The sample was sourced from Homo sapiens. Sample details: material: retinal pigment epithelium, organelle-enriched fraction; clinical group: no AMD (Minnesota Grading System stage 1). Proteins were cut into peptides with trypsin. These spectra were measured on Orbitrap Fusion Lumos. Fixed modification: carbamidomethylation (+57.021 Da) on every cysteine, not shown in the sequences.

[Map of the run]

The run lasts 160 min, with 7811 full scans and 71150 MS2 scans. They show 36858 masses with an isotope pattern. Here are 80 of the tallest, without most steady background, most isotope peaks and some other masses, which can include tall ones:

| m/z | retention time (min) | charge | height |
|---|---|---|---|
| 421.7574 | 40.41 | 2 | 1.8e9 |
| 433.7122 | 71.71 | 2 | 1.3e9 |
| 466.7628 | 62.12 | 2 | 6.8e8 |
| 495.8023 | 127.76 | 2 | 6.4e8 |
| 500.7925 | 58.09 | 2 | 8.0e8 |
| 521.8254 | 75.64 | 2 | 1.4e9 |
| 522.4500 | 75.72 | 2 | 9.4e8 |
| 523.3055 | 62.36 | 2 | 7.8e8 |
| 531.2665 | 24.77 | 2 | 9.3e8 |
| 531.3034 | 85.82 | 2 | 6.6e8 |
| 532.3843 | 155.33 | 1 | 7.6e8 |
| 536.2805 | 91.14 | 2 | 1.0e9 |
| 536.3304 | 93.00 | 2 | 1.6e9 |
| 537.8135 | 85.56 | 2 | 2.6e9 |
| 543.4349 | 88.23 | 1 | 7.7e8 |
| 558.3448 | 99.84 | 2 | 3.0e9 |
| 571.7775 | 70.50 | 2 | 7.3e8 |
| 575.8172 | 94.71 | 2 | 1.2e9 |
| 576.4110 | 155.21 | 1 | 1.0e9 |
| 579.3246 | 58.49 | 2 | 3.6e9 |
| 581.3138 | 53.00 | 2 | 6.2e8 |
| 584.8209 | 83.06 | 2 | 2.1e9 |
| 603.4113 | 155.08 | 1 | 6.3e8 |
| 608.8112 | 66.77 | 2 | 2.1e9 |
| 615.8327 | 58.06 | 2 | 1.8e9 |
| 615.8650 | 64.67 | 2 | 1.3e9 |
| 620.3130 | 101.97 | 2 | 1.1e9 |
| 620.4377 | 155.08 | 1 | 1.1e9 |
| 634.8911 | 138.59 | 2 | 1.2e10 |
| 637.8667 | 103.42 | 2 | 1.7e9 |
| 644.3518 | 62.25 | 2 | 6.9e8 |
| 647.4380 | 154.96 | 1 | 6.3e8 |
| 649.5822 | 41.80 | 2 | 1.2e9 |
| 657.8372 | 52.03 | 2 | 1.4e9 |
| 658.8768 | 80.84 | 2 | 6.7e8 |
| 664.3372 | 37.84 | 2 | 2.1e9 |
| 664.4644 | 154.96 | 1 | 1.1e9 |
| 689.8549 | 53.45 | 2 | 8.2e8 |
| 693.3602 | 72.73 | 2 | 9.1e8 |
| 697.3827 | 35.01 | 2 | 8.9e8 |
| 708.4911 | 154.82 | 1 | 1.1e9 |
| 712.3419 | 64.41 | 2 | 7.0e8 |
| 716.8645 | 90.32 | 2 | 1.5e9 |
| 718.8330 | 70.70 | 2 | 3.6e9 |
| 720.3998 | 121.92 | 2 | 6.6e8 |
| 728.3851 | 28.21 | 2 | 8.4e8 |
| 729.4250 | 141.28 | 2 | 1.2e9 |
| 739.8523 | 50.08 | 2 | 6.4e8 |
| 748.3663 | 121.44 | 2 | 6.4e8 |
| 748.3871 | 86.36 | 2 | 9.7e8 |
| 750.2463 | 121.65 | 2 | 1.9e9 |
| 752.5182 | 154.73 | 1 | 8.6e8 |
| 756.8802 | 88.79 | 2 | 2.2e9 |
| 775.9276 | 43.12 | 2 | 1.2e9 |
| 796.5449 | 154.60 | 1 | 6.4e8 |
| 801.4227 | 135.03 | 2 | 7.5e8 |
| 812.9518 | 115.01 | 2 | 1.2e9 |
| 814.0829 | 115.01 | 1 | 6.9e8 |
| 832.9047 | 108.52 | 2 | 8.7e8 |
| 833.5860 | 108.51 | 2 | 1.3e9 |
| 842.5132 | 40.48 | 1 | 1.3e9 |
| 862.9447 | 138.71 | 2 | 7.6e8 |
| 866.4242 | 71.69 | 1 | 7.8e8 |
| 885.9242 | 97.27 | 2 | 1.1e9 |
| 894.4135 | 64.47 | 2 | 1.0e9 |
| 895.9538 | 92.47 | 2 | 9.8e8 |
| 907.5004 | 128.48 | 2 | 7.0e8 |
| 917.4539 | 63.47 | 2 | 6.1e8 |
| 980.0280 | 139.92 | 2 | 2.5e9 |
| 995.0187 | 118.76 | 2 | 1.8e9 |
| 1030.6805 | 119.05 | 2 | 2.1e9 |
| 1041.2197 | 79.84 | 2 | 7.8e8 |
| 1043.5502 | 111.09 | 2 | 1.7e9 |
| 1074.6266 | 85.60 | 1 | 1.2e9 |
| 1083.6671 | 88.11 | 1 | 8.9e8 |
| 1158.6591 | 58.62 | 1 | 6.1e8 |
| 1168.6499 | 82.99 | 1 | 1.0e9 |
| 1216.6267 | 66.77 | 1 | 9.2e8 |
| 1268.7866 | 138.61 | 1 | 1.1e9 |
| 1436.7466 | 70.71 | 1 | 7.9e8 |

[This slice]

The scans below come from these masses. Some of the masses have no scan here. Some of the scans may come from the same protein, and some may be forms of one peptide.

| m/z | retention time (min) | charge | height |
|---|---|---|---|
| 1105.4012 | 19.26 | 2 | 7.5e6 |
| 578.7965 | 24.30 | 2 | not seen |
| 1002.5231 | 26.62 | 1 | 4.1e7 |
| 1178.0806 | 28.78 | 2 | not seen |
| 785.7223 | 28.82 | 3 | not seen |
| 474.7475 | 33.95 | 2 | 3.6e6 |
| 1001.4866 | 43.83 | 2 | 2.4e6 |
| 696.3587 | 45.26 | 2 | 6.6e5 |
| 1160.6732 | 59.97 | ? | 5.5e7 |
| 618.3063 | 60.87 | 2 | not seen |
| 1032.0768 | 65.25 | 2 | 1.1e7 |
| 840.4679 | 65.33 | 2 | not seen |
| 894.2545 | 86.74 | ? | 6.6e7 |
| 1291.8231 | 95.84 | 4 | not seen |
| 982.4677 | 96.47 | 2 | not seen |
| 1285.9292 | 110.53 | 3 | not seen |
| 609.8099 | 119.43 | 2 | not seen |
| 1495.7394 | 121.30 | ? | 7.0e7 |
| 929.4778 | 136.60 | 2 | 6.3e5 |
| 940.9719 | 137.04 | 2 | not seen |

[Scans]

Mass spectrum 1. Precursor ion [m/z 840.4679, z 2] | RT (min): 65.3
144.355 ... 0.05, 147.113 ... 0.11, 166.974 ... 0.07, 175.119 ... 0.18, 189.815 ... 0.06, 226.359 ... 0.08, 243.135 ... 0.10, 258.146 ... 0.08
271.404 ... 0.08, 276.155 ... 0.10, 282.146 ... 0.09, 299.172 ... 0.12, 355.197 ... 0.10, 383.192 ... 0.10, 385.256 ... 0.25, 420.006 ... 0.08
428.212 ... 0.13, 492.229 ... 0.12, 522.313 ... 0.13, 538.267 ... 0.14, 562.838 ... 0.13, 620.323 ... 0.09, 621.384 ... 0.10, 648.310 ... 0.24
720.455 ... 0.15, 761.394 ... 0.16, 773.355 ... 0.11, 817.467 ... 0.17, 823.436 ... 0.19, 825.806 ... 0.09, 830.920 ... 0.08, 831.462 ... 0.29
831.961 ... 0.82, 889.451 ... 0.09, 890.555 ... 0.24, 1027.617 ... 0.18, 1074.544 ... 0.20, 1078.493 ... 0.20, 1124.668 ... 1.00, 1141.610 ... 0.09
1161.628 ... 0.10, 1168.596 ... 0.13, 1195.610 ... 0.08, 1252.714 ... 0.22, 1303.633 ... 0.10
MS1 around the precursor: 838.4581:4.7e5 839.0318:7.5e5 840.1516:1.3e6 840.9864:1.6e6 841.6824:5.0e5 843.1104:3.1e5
Sequence: QGLEQPHGLVVHPLR
Conf.: firm
Fragment matches:
175.119 → y1+
385.256 → y3+
522.313 → y4+
621.384 → y5+
720.455 → y6+
890.555 → y8+
1027.617 → y9+
1124.668 → y10+
562.838 → y10++
1252.714 → y11+
299.172 → b3+
428.212 → b4+
282.146 → b3-NH3+
538.267 → b5-H2O+
773.355 → b7-NH3+
1141.610 → b11-NH3+
831.462 → precursor-H2O++
831.961 → precursor-NH3++
243.135 → internal-LE

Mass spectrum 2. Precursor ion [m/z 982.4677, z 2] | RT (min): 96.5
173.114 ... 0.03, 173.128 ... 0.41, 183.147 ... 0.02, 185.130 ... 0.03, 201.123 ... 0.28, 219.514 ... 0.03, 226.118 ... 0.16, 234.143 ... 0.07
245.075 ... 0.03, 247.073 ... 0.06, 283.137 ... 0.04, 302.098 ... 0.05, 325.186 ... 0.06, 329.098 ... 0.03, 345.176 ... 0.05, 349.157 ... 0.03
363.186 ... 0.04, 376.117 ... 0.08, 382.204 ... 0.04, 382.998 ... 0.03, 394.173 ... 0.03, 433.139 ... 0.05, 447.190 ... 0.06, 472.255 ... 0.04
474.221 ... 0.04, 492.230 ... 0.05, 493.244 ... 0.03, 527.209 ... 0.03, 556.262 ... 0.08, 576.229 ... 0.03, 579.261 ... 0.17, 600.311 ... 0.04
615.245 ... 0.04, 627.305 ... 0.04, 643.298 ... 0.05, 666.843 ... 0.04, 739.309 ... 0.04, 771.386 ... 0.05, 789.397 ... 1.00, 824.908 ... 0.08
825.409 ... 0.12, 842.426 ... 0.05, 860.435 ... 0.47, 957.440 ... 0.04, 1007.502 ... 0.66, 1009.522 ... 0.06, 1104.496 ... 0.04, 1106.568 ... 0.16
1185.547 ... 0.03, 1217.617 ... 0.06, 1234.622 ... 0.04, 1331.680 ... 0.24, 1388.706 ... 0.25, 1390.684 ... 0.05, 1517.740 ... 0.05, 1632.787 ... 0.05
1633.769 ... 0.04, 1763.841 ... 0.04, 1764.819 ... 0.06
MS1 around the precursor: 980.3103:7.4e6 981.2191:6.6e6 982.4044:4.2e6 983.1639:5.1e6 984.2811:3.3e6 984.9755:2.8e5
Sequence: TVMDEGPQVFAPLSEESK
Conf.: firm
Fragment matches:
234.143 → y2+
363.186 → y3+
492.230 → y4+
579.261 → y5+
789.397 → y7+
860.435 → y8+
1007.502 → y9+
1106.568 → y10+
1234.622 → y11+
1331.680 → y12+
1388.706 → y13+
1517.740 → y14+
1632.787 → y15+
201.123 → b2+
447.190 → b4+
576.229 → b5+
957.440 → b9+
1104.496 → b10+
345.176 → y3-H2O+
474.221 → y4-H2O+
771.386 → y7-H2O+
842.426 → y8-H2O+
615.245 → b6-H2O+
173.128 → a2+
226.118 → internal-PQ
245.075 → internal-DE
247.073 → internal-MD
283.137 → internal-GPQ
302.098 → internal-DEG
325.186 → internal-PQV
376.117 → internal-MDE
433.139 → internal-MDEG
472.255 → internal-PQVF
556.262 → internal-PLSEE

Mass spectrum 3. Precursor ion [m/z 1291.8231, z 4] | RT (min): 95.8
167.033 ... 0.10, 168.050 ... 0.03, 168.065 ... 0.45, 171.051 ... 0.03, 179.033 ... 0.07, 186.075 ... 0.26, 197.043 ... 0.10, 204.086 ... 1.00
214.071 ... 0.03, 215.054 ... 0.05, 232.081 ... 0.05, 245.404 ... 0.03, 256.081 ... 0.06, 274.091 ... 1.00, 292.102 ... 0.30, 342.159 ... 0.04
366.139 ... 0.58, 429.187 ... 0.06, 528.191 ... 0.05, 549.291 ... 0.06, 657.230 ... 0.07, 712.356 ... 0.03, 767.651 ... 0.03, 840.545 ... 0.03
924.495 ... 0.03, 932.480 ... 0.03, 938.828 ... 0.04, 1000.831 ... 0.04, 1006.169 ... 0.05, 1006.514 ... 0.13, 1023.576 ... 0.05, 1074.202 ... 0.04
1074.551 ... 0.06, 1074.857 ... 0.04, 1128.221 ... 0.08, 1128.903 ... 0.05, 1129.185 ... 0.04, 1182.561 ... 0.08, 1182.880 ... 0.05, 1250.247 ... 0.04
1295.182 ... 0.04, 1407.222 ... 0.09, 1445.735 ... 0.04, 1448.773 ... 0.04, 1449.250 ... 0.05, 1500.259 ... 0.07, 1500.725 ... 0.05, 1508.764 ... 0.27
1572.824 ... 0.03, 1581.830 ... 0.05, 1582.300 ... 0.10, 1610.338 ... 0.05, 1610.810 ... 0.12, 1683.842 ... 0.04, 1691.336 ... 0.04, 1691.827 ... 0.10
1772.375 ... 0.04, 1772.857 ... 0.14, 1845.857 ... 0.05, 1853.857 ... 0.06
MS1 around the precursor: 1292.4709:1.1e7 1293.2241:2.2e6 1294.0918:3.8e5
Sequence: FGHSPLVNLTGGLSHASDVVLYHQHK with an N-glycan of about 2351 Da, composition not settled
Conf.: good
Fragment matches:
549.291 → y4+
712.356 → y5+
924.495 → y7+
1023.576 → y8+
342.159 → b3+
429.187 → b4+
1772.857 → b18-H2O+
168.065 → oxonium HexNAc-2H2O
186.075 → oxonium HexNAc-H2O
204.086 → oxonium HexNAc
366.139 → oxonium HexHexNAc
528.191 → oxonium Hex2HexNAc
1006.169 → Y1+++
1407.222 → Y0++
1508.764 → Y1++
1610.338 → Y2++
1691.336 → Y3++
1772.375 → Y4++
1691.827 → Y3++ 13C

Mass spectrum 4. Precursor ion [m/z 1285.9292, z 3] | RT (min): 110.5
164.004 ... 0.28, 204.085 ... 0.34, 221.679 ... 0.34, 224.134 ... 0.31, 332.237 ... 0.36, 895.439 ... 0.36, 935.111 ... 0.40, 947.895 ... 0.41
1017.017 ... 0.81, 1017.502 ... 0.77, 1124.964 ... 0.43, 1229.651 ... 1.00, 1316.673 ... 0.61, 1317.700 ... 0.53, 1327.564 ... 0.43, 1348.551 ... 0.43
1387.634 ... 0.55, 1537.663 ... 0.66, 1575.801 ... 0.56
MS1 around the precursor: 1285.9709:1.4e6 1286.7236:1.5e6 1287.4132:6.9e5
Sequence: unassigned

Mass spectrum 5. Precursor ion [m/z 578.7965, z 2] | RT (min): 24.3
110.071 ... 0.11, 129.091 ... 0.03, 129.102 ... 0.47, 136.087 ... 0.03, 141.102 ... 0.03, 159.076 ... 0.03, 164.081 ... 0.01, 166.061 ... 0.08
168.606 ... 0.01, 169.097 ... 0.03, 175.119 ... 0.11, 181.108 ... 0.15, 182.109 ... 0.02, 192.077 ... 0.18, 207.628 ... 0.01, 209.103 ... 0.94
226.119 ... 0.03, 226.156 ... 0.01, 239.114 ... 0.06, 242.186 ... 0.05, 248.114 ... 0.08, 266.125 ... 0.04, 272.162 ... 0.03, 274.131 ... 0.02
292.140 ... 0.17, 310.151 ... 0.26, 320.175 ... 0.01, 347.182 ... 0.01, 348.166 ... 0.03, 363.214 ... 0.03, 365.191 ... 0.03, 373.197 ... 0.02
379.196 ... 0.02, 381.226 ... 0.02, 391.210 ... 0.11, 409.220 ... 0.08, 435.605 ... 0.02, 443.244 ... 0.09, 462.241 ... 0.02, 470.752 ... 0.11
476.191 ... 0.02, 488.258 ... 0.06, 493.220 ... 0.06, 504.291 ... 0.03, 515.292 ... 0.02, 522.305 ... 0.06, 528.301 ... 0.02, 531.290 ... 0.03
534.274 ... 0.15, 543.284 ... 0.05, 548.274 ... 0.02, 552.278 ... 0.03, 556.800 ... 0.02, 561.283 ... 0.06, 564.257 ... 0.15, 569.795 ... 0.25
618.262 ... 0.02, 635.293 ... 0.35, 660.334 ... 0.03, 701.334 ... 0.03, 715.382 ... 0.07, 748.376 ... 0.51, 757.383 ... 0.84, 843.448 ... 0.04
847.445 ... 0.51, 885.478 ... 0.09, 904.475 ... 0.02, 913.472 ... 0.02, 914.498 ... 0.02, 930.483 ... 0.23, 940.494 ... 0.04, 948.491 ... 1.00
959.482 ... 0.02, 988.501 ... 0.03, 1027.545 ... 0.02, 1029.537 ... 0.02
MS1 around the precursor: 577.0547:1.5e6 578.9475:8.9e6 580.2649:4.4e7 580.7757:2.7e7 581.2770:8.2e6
Sequence: AHTVLAASCAR
Conf.: firm
Fragment matches:
175.119 → y1+
493.220 → y4+
564.257 → y5+
635.293 → y6+
748.376 → y7+
847.445 → y8+
948.491 → y9+
543.284 → y10++
209.103 → b2+
310.151 → b3+
409.220 → b4+
522.305 → b5+
476.191 → y4-NH3+
618.262 → y6-NH3+
930.483 → y9-H2O+
534.274 → y10-H2O++
292.140 → b3-H2O+
391.210 → b4-H2O+
504.291 → b5-H2O+
181.108 → a2+
381.226 → a4+
569.795 → precursor-H2O++
159.076 → internal-AS
239.114 → internal-HT
110.071 → immonium H
Probable co-eluting peptide: SEPQNLGGAAGR, 2+, precursor 578.79. Ions: y6+ 488.258, y8+ 715.382, y9+ 843.448, y10+ 940.494

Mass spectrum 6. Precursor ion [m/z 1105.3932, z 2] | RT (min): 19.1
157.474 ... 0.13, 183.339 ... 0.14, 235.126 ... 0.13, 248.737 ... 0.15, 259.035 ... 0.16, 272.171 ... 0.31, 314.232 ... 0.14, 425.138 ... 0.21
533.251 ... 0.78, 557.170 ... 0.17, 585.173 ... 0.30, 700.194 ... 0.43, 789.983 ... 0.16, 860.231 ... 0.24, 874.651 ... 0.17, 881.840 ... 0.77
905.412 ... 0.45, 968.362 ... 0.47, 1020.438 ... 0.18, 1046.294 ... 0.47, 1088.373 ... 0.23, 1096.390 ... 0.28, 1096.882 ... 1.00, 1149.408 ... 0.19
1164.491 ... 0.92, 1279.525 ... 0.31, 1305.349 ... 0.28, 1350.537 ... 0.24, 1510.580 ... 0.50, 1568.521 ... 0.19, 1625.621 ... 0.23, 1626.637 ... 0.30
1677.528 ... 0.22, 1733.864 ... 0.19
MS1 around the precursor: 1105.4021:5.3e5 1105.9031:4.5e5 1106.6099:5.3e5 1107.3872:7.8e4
Sequence: CDGDHDCADGSDEKDCTPR
Conf.: firm
Fragment matches:
272.171 → y2+
533.251 → y4+
905.412 → y7+
1020.438 → y8+
1164.491 → y10+
1279.525 → y11+
1350.537 → y12+
1510.580 → y13+
1625.621 → y14+
881.840 → y15++
585.173 → b5+
700.194 → b6+
860.231 → b7+
1046.294 → b9+
1305.349 → b12+
1677.528 → b15+
1096.390 → precursor-H2O++
1096.882 → precursor-NH3++
425.138 → internal-DGDH
1626.637 → y14+ 13C

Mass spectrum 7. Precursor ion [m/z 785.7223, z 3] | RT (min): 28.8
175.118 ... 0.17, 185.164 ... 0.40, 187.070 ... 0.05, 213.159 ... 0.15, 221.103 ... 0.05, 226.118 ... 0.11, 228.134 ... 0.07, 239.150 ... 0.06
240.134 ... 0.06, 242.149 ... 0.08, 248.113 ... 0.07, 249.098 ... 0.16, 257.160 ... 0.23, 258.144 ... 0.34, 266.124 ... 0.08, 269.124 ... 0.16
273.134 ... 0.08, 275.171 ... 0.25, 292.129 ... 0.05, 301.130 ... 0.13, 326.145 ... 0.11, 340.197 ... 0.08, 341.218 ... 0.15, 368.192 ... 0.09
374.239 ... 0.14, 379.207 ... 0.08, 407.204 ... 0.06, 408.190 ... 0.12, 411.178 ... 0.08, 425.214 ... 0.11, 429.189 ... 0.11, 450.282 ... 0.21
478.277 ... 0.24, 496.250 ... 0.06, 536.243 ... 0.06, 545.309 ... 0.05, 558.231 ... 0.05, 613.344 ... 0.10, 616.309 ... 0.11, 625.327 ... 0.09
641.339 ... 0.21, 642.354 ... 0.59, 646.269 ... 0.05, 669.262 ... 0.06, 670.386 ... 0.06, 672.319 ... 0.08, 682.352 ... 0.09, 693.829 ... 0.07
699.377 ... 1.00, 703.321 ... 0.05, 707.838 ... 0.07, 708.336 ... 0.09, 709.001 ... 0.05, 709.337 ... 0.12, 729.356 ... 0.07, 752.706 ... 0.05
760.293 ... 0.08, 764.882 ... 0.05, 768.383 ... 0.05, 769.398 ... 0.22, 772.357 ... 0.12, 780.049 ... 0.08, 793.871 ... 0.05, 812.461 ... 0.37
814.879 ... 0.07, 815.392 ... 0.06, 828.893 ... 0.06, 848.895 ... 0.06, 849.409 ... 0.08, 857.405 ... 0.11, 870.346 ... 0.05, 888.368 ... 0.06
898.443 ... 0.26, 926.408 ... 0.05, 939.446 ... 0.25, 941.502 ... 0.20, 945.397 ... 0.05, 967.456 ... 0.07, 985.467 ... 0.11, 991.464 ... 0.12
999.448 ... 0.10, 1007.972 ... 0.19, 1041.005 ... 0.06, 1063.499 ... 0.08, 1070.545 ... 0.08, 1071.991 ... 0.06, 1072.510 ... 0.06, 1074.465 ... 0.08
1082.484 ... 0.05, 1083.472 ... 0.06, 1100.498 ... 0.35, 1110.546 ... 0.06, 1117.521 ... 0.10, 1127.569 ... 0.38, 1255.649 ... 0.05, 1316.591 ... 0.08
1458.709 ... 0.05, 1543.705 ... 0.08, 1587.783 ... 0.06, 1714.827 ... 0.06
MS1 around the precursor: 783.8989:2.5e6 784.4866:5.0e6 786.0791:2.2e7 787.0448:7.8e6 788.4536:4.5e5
Sequence: VLQHYQESDKGEELGPGNVQK
Conf.: firm
Fragment matches:
275.171 → y2+
374.239 → y3+
545.309 → y5+
642.354 → y6+
699.377 → y7+
812.461 → y8+
941.502 → y9+
1070.545 → y10+
1127.569 → y11+
1255.649 → y12+
729.356 → y14++
1714.827 → y16+
939.446 → y17++
1007.972 → y18++
672.319 → y18+++
1071.991 → y19++
213.159 → b2+
341.218 → b3+
478.277 → b4+
641.339 → b5+
769.398 → b6+
898.443 → b7+
985.467 → b8+
1100.498 → b9+
707.838 → b12++
1543.705 → b13+
772.357 → b13++
828.893 → b14++
857.405 → b15++
991.464 → b18++
1041.005 → b19++
257.160 → y2-H2O+
258.144 → y2-NH3+
625.327 → y6-NH3+
682.352 → y7-NH3+
1110.546 → y11-NH3+
849.409 → y16-NH3++
999.448 → y18-NH3++
1063.499 → y19-NH3++
967.456 → b8-H2O+
1082.484 → b9-H2O+
1083.472 → b9-NH3+
848.895 → b15-NH3++
185.164 → a2+
450.282 → a4+
613.344 → a5+
1072.510 → a9+
780.049 → precursor-NH3+++
187.070 → internal-GE
228.134 → internal-VQ
242.149 → internal-LQ
266.124 → internal-QH
269.124 → internal-PGN
273.134 → internal-HY-CO
292.129 → internal-YQ
301.130 → internal-HY
326.145 → internal-GPGN
368.192 → internal-PGNV
379.207 → internal-LQH
429.189 → internal-QHY
496.250 → internal-PGNVQ
558.231 → internal-HYQE
708.336 → b12++ 13C

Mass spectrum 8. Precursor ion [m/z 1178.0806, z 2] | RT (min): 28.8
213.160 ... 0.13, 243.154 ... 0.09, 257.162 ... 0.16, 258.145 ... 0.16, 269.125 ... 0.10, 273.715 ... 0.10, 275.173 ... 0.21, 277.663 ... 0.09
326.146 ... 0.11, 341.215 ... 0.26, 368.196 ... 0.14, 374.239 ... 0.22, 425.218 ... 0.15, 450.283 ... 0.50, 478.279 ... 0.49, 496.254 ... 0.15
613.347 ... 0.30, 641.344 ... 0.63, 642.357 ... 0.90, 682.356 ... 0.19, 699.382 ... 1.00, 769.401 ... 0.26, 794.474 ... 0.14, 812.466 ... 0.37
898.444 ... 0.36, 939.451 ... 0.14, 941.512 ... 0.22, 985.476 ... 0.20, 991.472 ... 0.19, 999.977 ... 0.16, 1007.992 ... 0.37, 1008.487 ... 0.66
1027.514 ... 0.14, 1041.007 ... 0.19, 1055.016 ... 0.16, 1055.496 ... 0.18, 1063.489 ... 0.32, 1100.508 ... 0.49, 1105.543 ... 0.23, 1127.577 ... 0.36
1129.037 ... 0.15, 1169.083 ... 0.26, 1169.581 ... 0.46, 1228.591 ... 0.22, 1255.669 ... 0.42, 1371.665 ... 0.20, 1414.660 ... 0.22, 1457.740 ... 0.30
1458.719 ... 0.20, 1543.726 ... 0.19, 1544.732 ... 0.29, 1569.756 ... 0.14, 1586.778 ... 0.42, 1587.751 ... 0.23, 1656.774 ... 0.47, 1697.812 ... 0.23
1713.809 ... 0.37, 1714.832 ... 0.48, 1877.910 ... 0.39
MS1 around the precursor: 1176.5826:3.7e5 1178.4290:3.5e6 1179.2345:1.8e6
The same neutral mass as scan 7, at another charge and at about the same time. Recurring here: that scan's y7+, y8+, y9+, y11+, y12+, y16+, y17++ and y18++.
Sequence: VLQHYQESDKGEELGPGNVQK
Conf.: firm
Fragment matches:
275.173 → y2+
374.239 → y3+
642.357 → y6+
699.382 → y7+
812.466 → y8+
941.512 → y9+
1127.577 → y11+
1255.669 → y12+
1457.740 → y14+
1586.778 → y15+
1714.832 → y16+
1877.910 → y17+
939.451 → y17++
1007.992 → y18++
213.160 → b2+
341.215 → b3+
478.279 → b4+
641.344 → b5+
769.401 → b6+
898.444 → b7+
985.476 → b8+
1100.508 → b9+
1228.591 → b10+
1414.660 → b12+
1543.726 → b13+
1656.774 → b14+
1713.809 → b15+
991.472 → b18++
1041.007 → b19++
257.162 → y2-H2O+
258.145 → y2-NH3+
682.356 → y7-NH3+
1569.756 → y15-NH3+
1697.812 → y16-NH3+
1063.489 → y19-NH3++
450.283 → a4+
613.347 → a5+
1169.083 → precursor-H2O++
1169.581 → precursor-NH3++
269.125 → internal-PGN
326.146 → internal-GPGN
368.196 → internal-PGNV
496.254 → internal-PGNVQ
1008.487 → y18++ 13C
1544.732 → b13+ 13C

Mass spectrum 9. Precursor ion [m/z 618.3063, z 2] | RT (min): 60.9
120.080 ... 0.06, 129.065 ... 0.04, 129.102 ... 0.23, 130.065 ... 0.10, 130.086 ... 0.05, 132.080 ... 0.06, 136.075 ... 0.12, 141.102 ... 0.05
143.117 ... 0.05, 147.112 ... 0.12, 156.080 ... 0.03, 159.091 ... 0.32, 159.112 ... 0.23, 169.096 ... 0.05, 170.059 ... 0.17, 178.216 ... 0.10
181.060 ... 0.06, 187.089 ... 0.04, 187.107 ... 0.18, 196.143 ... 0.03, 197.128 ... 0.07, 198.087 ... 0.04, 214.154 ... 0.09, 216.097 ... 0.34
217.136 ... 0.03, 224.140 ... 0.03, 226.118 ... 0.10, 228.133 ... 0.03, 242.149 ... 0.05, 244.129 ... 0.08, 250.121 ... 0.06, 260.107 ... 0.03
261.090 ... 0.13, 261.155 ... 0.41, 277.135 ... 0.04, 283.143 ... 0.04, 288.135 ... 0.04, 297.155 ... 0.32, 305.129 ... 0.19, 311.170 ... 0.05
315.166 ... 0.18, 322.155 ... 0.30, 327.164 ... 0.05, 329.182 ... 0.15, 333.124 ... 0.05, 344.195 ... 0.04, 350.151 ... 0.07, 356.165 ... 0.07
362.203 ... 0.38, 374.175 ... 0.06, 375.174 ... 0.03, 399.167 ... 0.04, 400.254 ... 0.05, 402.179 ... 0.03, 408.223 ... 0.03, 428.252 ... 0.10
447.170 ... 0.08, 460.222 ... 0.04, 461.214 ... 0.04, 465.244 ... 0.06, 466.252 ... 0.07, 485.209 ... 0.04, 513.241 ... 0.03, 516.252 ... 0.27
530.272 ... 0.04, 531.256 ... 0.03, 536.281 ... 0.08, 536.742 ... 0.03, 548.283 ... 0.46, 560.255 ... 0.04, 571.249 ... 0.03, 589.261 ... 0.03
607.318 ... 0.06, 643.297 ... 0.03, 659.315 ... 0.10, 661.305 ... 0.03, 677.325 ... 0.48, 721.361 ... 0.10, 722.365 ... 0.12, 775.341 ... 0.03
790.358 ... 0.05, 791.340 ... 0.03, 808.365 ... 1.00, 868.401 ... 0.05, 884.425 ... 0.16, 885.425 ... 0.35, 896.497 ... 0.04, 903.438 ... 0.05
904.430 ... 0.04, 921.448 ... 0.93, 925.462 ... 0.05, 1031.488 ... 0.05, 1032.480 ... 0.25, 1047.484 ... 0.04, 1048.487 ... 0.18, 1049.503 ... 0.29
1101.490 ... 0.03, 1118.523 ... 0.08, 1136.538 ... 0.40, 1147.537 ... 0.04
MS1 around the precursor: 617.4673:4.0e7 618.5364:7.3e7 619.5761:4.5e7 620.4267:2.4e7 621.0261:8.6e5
Sequence: VSQLMEWTNK
Conf.: firm
Fragment matches:
147.112 → y1+
261.155 → y2+
362.203 → y3+
548.283 → y4+
677.325 → y5+
808.365 → y6+
921.448 → y7+
1049.503 → y8+
1136.538 → y9+
187.107 → b2+
315.166 → b3+
428.252 → b4+
129.102 → y1-H2O+
130.086 → y1-NH3+
244.129 → y2-NH3+
344.195 → y3-H2O+
530.272 → y4-H2O+
531.256 → y4-NH3+
659.315 → y5-H2O+
790.358 → y6-H2O+
791.340 → y6-NH3+
903.438 → y7-H2O+
904.430 → y7-NH3+
1031.488 → y8-H2O+
1032.480 → y8-NH3+
516.252 → y8-H2O++
1118.523 → y9-H2O+
560.255 → y9-NH3++
169.096 → b2-H2O+
297.155 → b3-H2O+
159.112 → a2+
400.254 → a4+
198.087 → internal-SQ-H2O
214.154 → internal-QL-CO
216.097 → internal-SQ
242.149 → internal-QL
261.090 → internal-ME
288.135 → internal-WT
311.170 → internal-SQL-H2O
329.182 → internal-SQL
356.165 → internal-LME-H2O
374.175 → internal-LME
402.179 → internal-WTN
447.170 → internal-MEW
460.222 → internal-SQLM
159.091 → immonium W
Probable co-eluting peptide: WYYNAAGFNK, 2+, precursor 617.29. Ions: b2+ 350.151, y3+ 408.223, y4+ 465.244, y5+ 536.281, y6+ 607.318, y7+ 721.361, y8+ 884.425, y9+ 1047.484

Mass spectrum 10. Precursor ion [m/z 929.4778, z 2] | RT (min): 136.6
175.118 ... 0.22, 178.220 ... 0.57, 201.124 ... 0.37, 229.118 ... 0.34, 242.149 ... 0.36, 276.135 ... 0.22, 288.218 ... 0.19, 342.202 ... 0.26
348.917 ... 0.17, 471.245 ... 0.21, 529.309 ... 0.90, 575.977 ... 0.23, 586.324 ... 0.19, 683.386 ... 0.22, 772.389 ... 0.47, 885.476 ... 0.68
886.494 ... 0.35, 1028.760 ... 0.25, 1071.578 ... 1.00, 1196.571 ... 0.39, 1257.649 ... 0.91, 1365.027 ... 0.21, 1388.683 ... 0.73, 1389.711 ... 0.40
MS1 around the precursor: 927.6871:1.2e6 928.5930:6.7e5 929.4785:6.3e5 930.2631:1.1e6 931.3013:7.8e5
Sequence: EVLQMWSVLQDGPISR
Conf.: firm
Fragment matches:
175.118 → y1+
529.309 → y5+
772.389 → y7+
885.476 → y8+
1071.578 → y10+
1257.649 → y11+
1388.683 → y12+
229.118 → b2+
342.202 → b3+
201.124 → a2+
242.149 → internal-LQ

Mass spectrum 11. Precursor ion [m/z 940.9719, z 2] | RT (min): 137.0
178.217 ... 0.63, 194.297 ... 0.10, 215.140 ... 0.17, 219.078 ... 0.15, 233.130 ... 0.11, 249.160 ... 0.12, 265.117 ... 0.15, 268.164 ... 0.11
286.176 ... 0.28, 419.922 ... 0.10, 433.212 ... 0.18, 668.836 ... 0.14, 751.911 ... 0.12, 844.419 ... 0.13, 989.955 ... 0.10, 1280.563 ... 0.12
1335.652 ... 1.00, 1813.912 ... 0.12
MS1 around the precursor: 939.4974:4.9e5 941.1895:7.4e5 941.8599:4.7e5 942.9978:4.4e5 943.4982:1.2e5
Sequence: TLAM(ox)LPGMDLQYVAWR
Conf.: good
Fragment matches:
1335.652 → y11+
215.140 → b2+
286.176 → b3+
433.212 → b4+
268.164 → b3-H2O+
219.078 → internal-AM(ox)

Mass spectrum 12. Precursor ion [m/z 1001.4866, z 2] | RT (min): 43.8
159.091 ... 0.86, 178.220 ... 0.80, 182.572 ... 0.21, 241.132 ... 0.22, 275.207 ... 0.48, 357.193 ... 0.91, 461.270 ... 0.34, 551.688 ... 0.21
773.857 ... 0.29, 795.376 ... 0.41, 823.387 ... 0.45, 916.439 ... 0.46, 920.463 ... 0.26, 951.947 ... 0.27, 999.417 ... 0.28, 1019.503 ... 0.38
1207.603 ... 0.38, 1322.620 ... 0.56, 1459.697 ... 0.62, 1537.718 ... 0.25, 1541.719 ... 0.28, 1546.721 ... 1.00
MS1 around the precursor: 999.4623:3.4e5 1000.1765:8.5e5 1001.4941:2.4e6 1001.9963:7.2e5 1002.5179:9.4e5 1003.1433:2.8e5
Sequence: VAWVSHDSTVCLADADKK
Conf.: firm
Fragment matches:
275.207 → y2+
461.270 → y4+
920.463 → y8+
1019.503 → y9+
1207.603 → y11+
1322.620 → y12+
1459.697 → y13+
1546.721 → y14+
773.857 → y14++
823.387 → y15++
916.439 → y16++
951.947 → y17++
357.193 → b3+
795.376 → b7+
1541.719 → b14+
159.091 → immonium W

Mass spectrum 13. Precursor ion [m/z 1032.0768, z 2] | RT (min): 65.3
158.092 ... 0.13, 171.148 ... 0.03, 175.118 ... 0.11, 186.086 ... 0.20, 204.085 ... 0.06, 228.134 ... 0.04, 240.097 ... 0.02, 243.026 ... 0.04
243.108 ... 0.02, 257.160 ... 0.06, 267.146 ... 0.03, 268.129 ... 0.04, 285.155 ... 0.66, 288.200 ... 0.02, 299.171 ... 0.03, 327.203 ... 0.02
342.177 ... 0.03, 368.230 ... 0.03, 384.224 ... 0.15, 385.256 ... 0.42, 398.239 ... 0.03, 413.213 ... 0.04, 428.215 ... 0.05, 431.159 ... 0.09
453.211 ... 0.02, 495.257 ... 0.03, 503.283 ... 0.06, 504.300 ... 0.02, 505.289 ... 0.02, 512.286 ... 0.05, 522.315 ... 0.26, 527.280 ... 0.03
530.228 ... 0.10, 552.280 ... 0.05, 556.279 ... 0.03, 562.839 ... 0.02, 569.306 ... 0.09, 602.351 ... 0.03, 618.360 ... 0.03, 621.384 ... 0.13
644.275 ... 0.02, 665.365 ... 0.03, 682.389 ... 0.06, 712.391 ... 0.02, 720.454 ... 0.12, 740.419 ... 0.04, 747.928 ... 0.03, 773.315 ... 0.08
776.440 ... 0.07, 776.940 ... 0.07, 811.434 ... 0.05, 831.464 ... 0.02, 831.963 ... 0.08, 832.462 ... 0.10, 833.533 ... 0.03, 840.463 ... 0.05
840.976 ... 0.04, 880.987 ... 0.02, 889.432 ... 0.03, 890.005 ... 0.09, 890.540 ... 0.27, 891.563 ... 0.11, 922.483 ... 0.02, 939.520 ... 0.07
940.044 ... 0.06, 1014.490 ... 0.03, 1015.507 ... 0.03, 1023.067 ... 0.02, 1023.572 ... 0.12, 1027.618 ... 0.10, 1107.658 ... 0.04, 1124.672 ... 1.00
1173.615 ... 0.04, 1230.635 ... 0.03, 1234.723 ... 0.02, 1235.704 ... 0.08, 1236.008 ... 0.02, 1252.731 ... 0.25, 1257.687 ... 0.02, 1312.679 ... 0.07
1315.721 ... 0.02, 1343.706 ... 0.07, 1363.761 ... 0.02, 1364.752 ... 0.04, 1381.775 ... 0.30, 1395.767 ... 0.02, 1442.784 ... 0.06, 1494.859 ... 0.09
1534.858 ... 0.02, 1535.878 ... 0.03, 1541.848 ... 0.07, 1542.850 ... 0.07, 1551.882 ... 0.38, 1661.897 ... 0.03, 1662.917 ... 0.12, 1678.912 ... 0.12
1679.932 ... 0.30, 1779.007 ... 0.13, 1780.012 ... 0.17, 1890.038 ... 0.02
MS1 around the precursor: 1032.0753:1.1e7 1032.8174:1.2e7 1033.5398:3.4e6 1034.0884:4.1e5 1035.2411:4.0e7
Against scan 1, this peptide measures about 383.22 Da heavier. The peaks in common include that scan's y3+, y4+, y5+, y6+, y9+, y10+, y10++ and y11+. Moved by the same mass: scan 1's b3+ to 682.389 (b7+ here), b4+ to 811.434 (b8+ here).
Sequence: NAVVQGLEQPHGLVVHPLR
Conf.: firm
Fragment matches:
175.118 → y1+
288.200 → y2+
385.256 → y3+
522.315 → y4+
621.384 → y5+
720.454 → y6+
833.533 → y7+
1027.618 → y9+
1124.672 → y10+
562.839 → y10++
1252.731 → y11+
1381.775 → y12+
1494.859 → y13+
747.928 → y13++
1551.882 → y14+
776.440 → y14++
1679.932 → y15+
840.463 → y15++
1779.007 → y16+
890.005 → y16++
186.086 → b2+
285.155 → b3+
384.224 → b4+
512.286 → b5+
569.306 → b6+
682.389 → b7+
811.434 → b8+
1173.615 → b11+
1230.635 → b12+
1343.706 → b13+
1442.784 → b14+
1541.848 → b15+
1678.912 → b16+
368.230 → y3-NH3+
505.289 → y4-NH3+
1107.658 → y10-NH3+
1235.704 → y11-NH3+
618.360 → y11-NH3++
1363.761 → y12-H2O+
1364.752 → y12-NH3+
1534.858 → y14-NH3+
1662.917 → y15-NH3+
831.464 → y15-H2O++
831.963 → y15-NH3++
880.987 → y16-H2O++
267.146 → b3-H2O+
268.129 → b3-NH3+
495.257 → b5-NH3+
552.280 → b6-NH3+
665.365 → b7-NH3+
1661.897 → b16-NH3+
158.092 → a2+
257.160 → a3+
1315.721 → a13+
1023.067 → precursor-H2O++
1023.572 → precursor-NH3++
228.134 → internal-VQ
299.171 → internal-QGL
327.203 → internal-VVQ
398.239 → internal-AVVQ
428.215 → internal-QGLE
776.940 → y14++ 13C
832.462 → y15-NH3++ 13C
1542.850 → b15+ 13C
1780.012 → y16+ 13C

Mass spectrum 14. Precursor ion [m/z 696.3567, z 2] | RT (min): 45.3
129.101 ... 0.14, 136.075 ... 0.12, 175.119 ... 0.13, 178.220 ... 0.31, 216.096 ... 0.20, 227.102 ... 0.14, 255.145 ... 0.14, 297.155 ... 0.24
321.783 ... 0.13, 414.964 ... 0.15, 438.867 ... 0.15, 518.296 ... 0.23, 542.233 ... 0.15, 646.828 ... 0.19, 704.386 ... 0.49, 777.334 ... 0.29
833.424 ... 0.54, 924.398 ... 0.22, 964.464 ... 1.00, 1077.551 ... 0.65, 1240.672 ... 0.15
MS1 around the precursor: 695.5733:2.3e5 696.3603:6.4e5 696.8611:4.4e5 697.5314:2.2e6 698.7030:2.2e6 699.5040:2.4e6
Compared with scan 9, this peptide measures about 156.10 Da heavier. Moved by the same mass: scan 9's y3+ to 518.296 (y4+ here), y4+ to 704.386 (y5+ here), y5+ to 833.424 (y6+ here), y6+ to 964.464 (y7+ here), y7+ to 1077.551 (y8+ here).
Sequence: VSQLMEWTNKR
Conf.: firm
Fragment matches:
175.119 → y1+
518.296 → y4+
704.386 → y5+
833.424 → y6+
964.464 → y7+
1077.551 → y8+
646.828 → y10++
297.155 → b3-H2O+
216.096 → internal-SQ

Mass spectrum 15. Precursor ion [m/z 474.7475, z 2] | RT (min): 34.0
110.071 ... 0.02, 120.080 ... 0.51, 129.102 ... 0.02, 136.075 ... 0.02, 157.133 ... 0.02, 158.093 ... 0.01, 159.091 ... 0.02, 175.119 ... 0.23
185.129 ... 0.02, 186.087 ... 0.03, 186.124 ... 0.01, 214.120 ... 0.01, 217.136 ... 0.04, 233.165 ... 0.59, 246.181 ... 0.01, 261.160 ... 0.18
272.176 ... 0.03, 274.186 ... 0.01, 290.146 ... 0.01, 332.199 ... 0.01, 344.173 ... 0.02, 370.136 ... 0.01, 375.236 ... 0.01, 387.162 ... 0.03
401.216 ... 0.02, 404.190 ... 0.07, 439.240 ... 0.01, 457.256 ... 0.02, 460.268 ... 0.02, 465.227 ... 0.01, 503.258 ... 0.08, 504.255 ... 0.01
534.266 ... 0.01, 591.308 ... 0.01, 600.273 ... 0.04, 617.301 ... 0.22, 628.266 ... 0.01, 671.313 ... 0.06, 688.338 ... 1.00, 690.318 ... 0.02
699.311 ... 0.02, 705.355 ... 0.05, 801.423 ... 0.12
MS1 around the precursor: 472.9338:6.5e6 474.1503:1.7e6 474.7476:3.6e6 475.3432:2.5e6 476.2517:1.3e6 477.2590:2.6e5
Sequence: FLANVNDR
Conf.: firm
Fragment matches:
175.119 → y1+
290.146 → y2+
404.190 → y3+
503.258 → y4+
617.301 → y5+
688.338 → y6+
801.423 → y7+
401.216 → y7++
261.160 → b2+
332.199 → b3+
158.093 → y1-NH3+
387.162 → y3-NH3+
600.273 → y5-NH3+
671.313 → y6-NH3+
233.165 → a2+
157.133 → internal-LA-CO
185.129 → internal-LA
186.087 → internal-AN
186.124 → internal-NV-CO
214.120 → internal-NV
120.080 → immonium F

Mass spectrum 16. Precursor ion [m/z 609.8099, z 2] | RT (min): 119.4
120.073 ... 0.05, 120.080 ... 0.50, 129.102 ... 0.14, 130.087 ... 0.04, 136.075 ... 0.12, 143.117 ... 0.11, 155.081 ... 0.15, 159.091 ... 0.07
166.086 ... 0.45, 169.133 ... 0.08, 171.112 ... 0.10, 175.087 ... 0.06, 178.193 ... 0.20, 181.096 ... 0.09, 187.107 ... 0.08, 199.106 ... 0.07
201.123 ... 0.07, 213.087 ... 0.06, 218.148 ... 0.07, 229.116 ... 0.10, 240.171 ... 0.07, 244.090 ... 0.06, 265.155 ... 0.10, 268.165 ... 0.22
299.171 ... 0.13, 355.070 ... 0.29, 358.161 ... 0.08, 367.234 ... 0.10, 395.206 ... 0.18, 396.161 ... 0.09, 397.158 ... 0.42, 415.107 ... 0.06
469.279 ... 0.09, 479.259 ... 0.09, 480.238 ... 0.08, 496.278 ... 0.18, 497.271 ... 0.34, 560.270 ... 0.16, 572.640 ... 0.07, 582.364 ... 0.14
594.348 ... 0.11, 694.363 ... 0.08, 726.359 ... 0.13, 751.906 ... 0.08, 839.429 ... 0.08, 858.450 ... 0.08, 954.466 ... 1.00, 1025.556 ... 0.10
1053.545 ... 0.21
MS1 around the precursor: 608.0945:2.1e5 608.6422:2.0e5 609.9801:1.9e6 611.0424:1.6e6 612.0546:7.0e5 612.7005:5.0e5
Sequence: GLSHPFSIDVF
Conf.: firm
Fragment matches:
166.086 → y1+
265.155 → y2+
171.112 → b2+
395.206 → b4+
726.359 → b7+
839.429 → b8+
954.466 → b9+
1053.545 → b10+
143.117 → a2+
560.270 → internal-PFSID
120.080 → immonium F

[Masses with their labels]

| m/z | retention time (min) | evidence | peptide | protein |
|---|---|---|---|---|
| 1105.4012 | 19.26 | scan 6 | CDGDHDCADGSDEKDCTPR | LRP1 |
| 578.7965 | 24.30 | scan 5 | AHTVLAASCAR | THEM6 |
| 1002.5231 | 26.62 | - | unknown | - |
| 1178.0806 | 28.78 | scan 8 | VLQHYQESDKGEELGPGNVQK | MTCH2 |
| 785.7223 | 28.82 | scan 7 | VLQHYQESDKGEELGPGNVQK | MTCH2 |
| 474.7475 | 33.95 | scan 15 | FLANVNDR | SLC7A1 |
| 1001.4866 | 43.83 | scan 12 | VAWVSHDSTVCLADADKK | ARPC1B |
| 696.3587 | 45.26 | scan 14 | VSQLMEWTNKR | MAGT1 |
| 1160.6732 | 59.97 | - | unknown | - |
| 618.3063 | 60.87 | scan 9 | VSQLMEWTNK | MAGT1 |
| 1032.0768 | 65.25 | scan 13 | NAVVQGLEQPHGLVVHPLR | LRP1 |
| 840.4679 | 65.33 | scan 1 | QGLEQPHGLVVHPLR | LRP1 |
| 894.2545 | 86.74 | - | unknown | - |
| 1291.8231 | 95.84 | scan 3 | FGHSPLVNLTGGLSHASDVVLYHQHK plus an N-glycan near 2351 Da; its composition is open | LRP1 |
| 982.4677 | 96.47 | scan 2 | TVMDEGPQVFAPLSEESK | ZW10 |
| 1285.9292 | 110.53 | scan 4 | unknown | - |
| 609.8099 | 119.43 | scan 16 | GLSHPFSIDVF | LRP1 |
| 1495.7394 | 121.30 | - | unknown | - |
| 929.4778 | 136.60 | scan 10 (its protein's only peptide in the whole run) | EVLQMWSVLQDGPISR | KPTN (rests on one peptide) |
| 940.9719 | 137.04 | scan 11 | TLAM(ox)LPGMDLQYVAWR | POMGNT2 |

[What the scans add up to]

- Scans 1, 3, 6, 13 and 16: 5 peptides of Prolow-density lipoprotein receptor-related protein 1 (LRP1, Q07954). These scans cover residues 1695-1713, 3594-3612, 4088-4098 and 4118-4143 of its 4544 residues.
- Scans 9 and 14: 2 peptides of Dolichyl-diphosphooligosaccharide--protein glycosyltransferase subunit MAGT1 (MAGT1, Q9H0U3). These scans cover residues 41-51 of its 335 residues.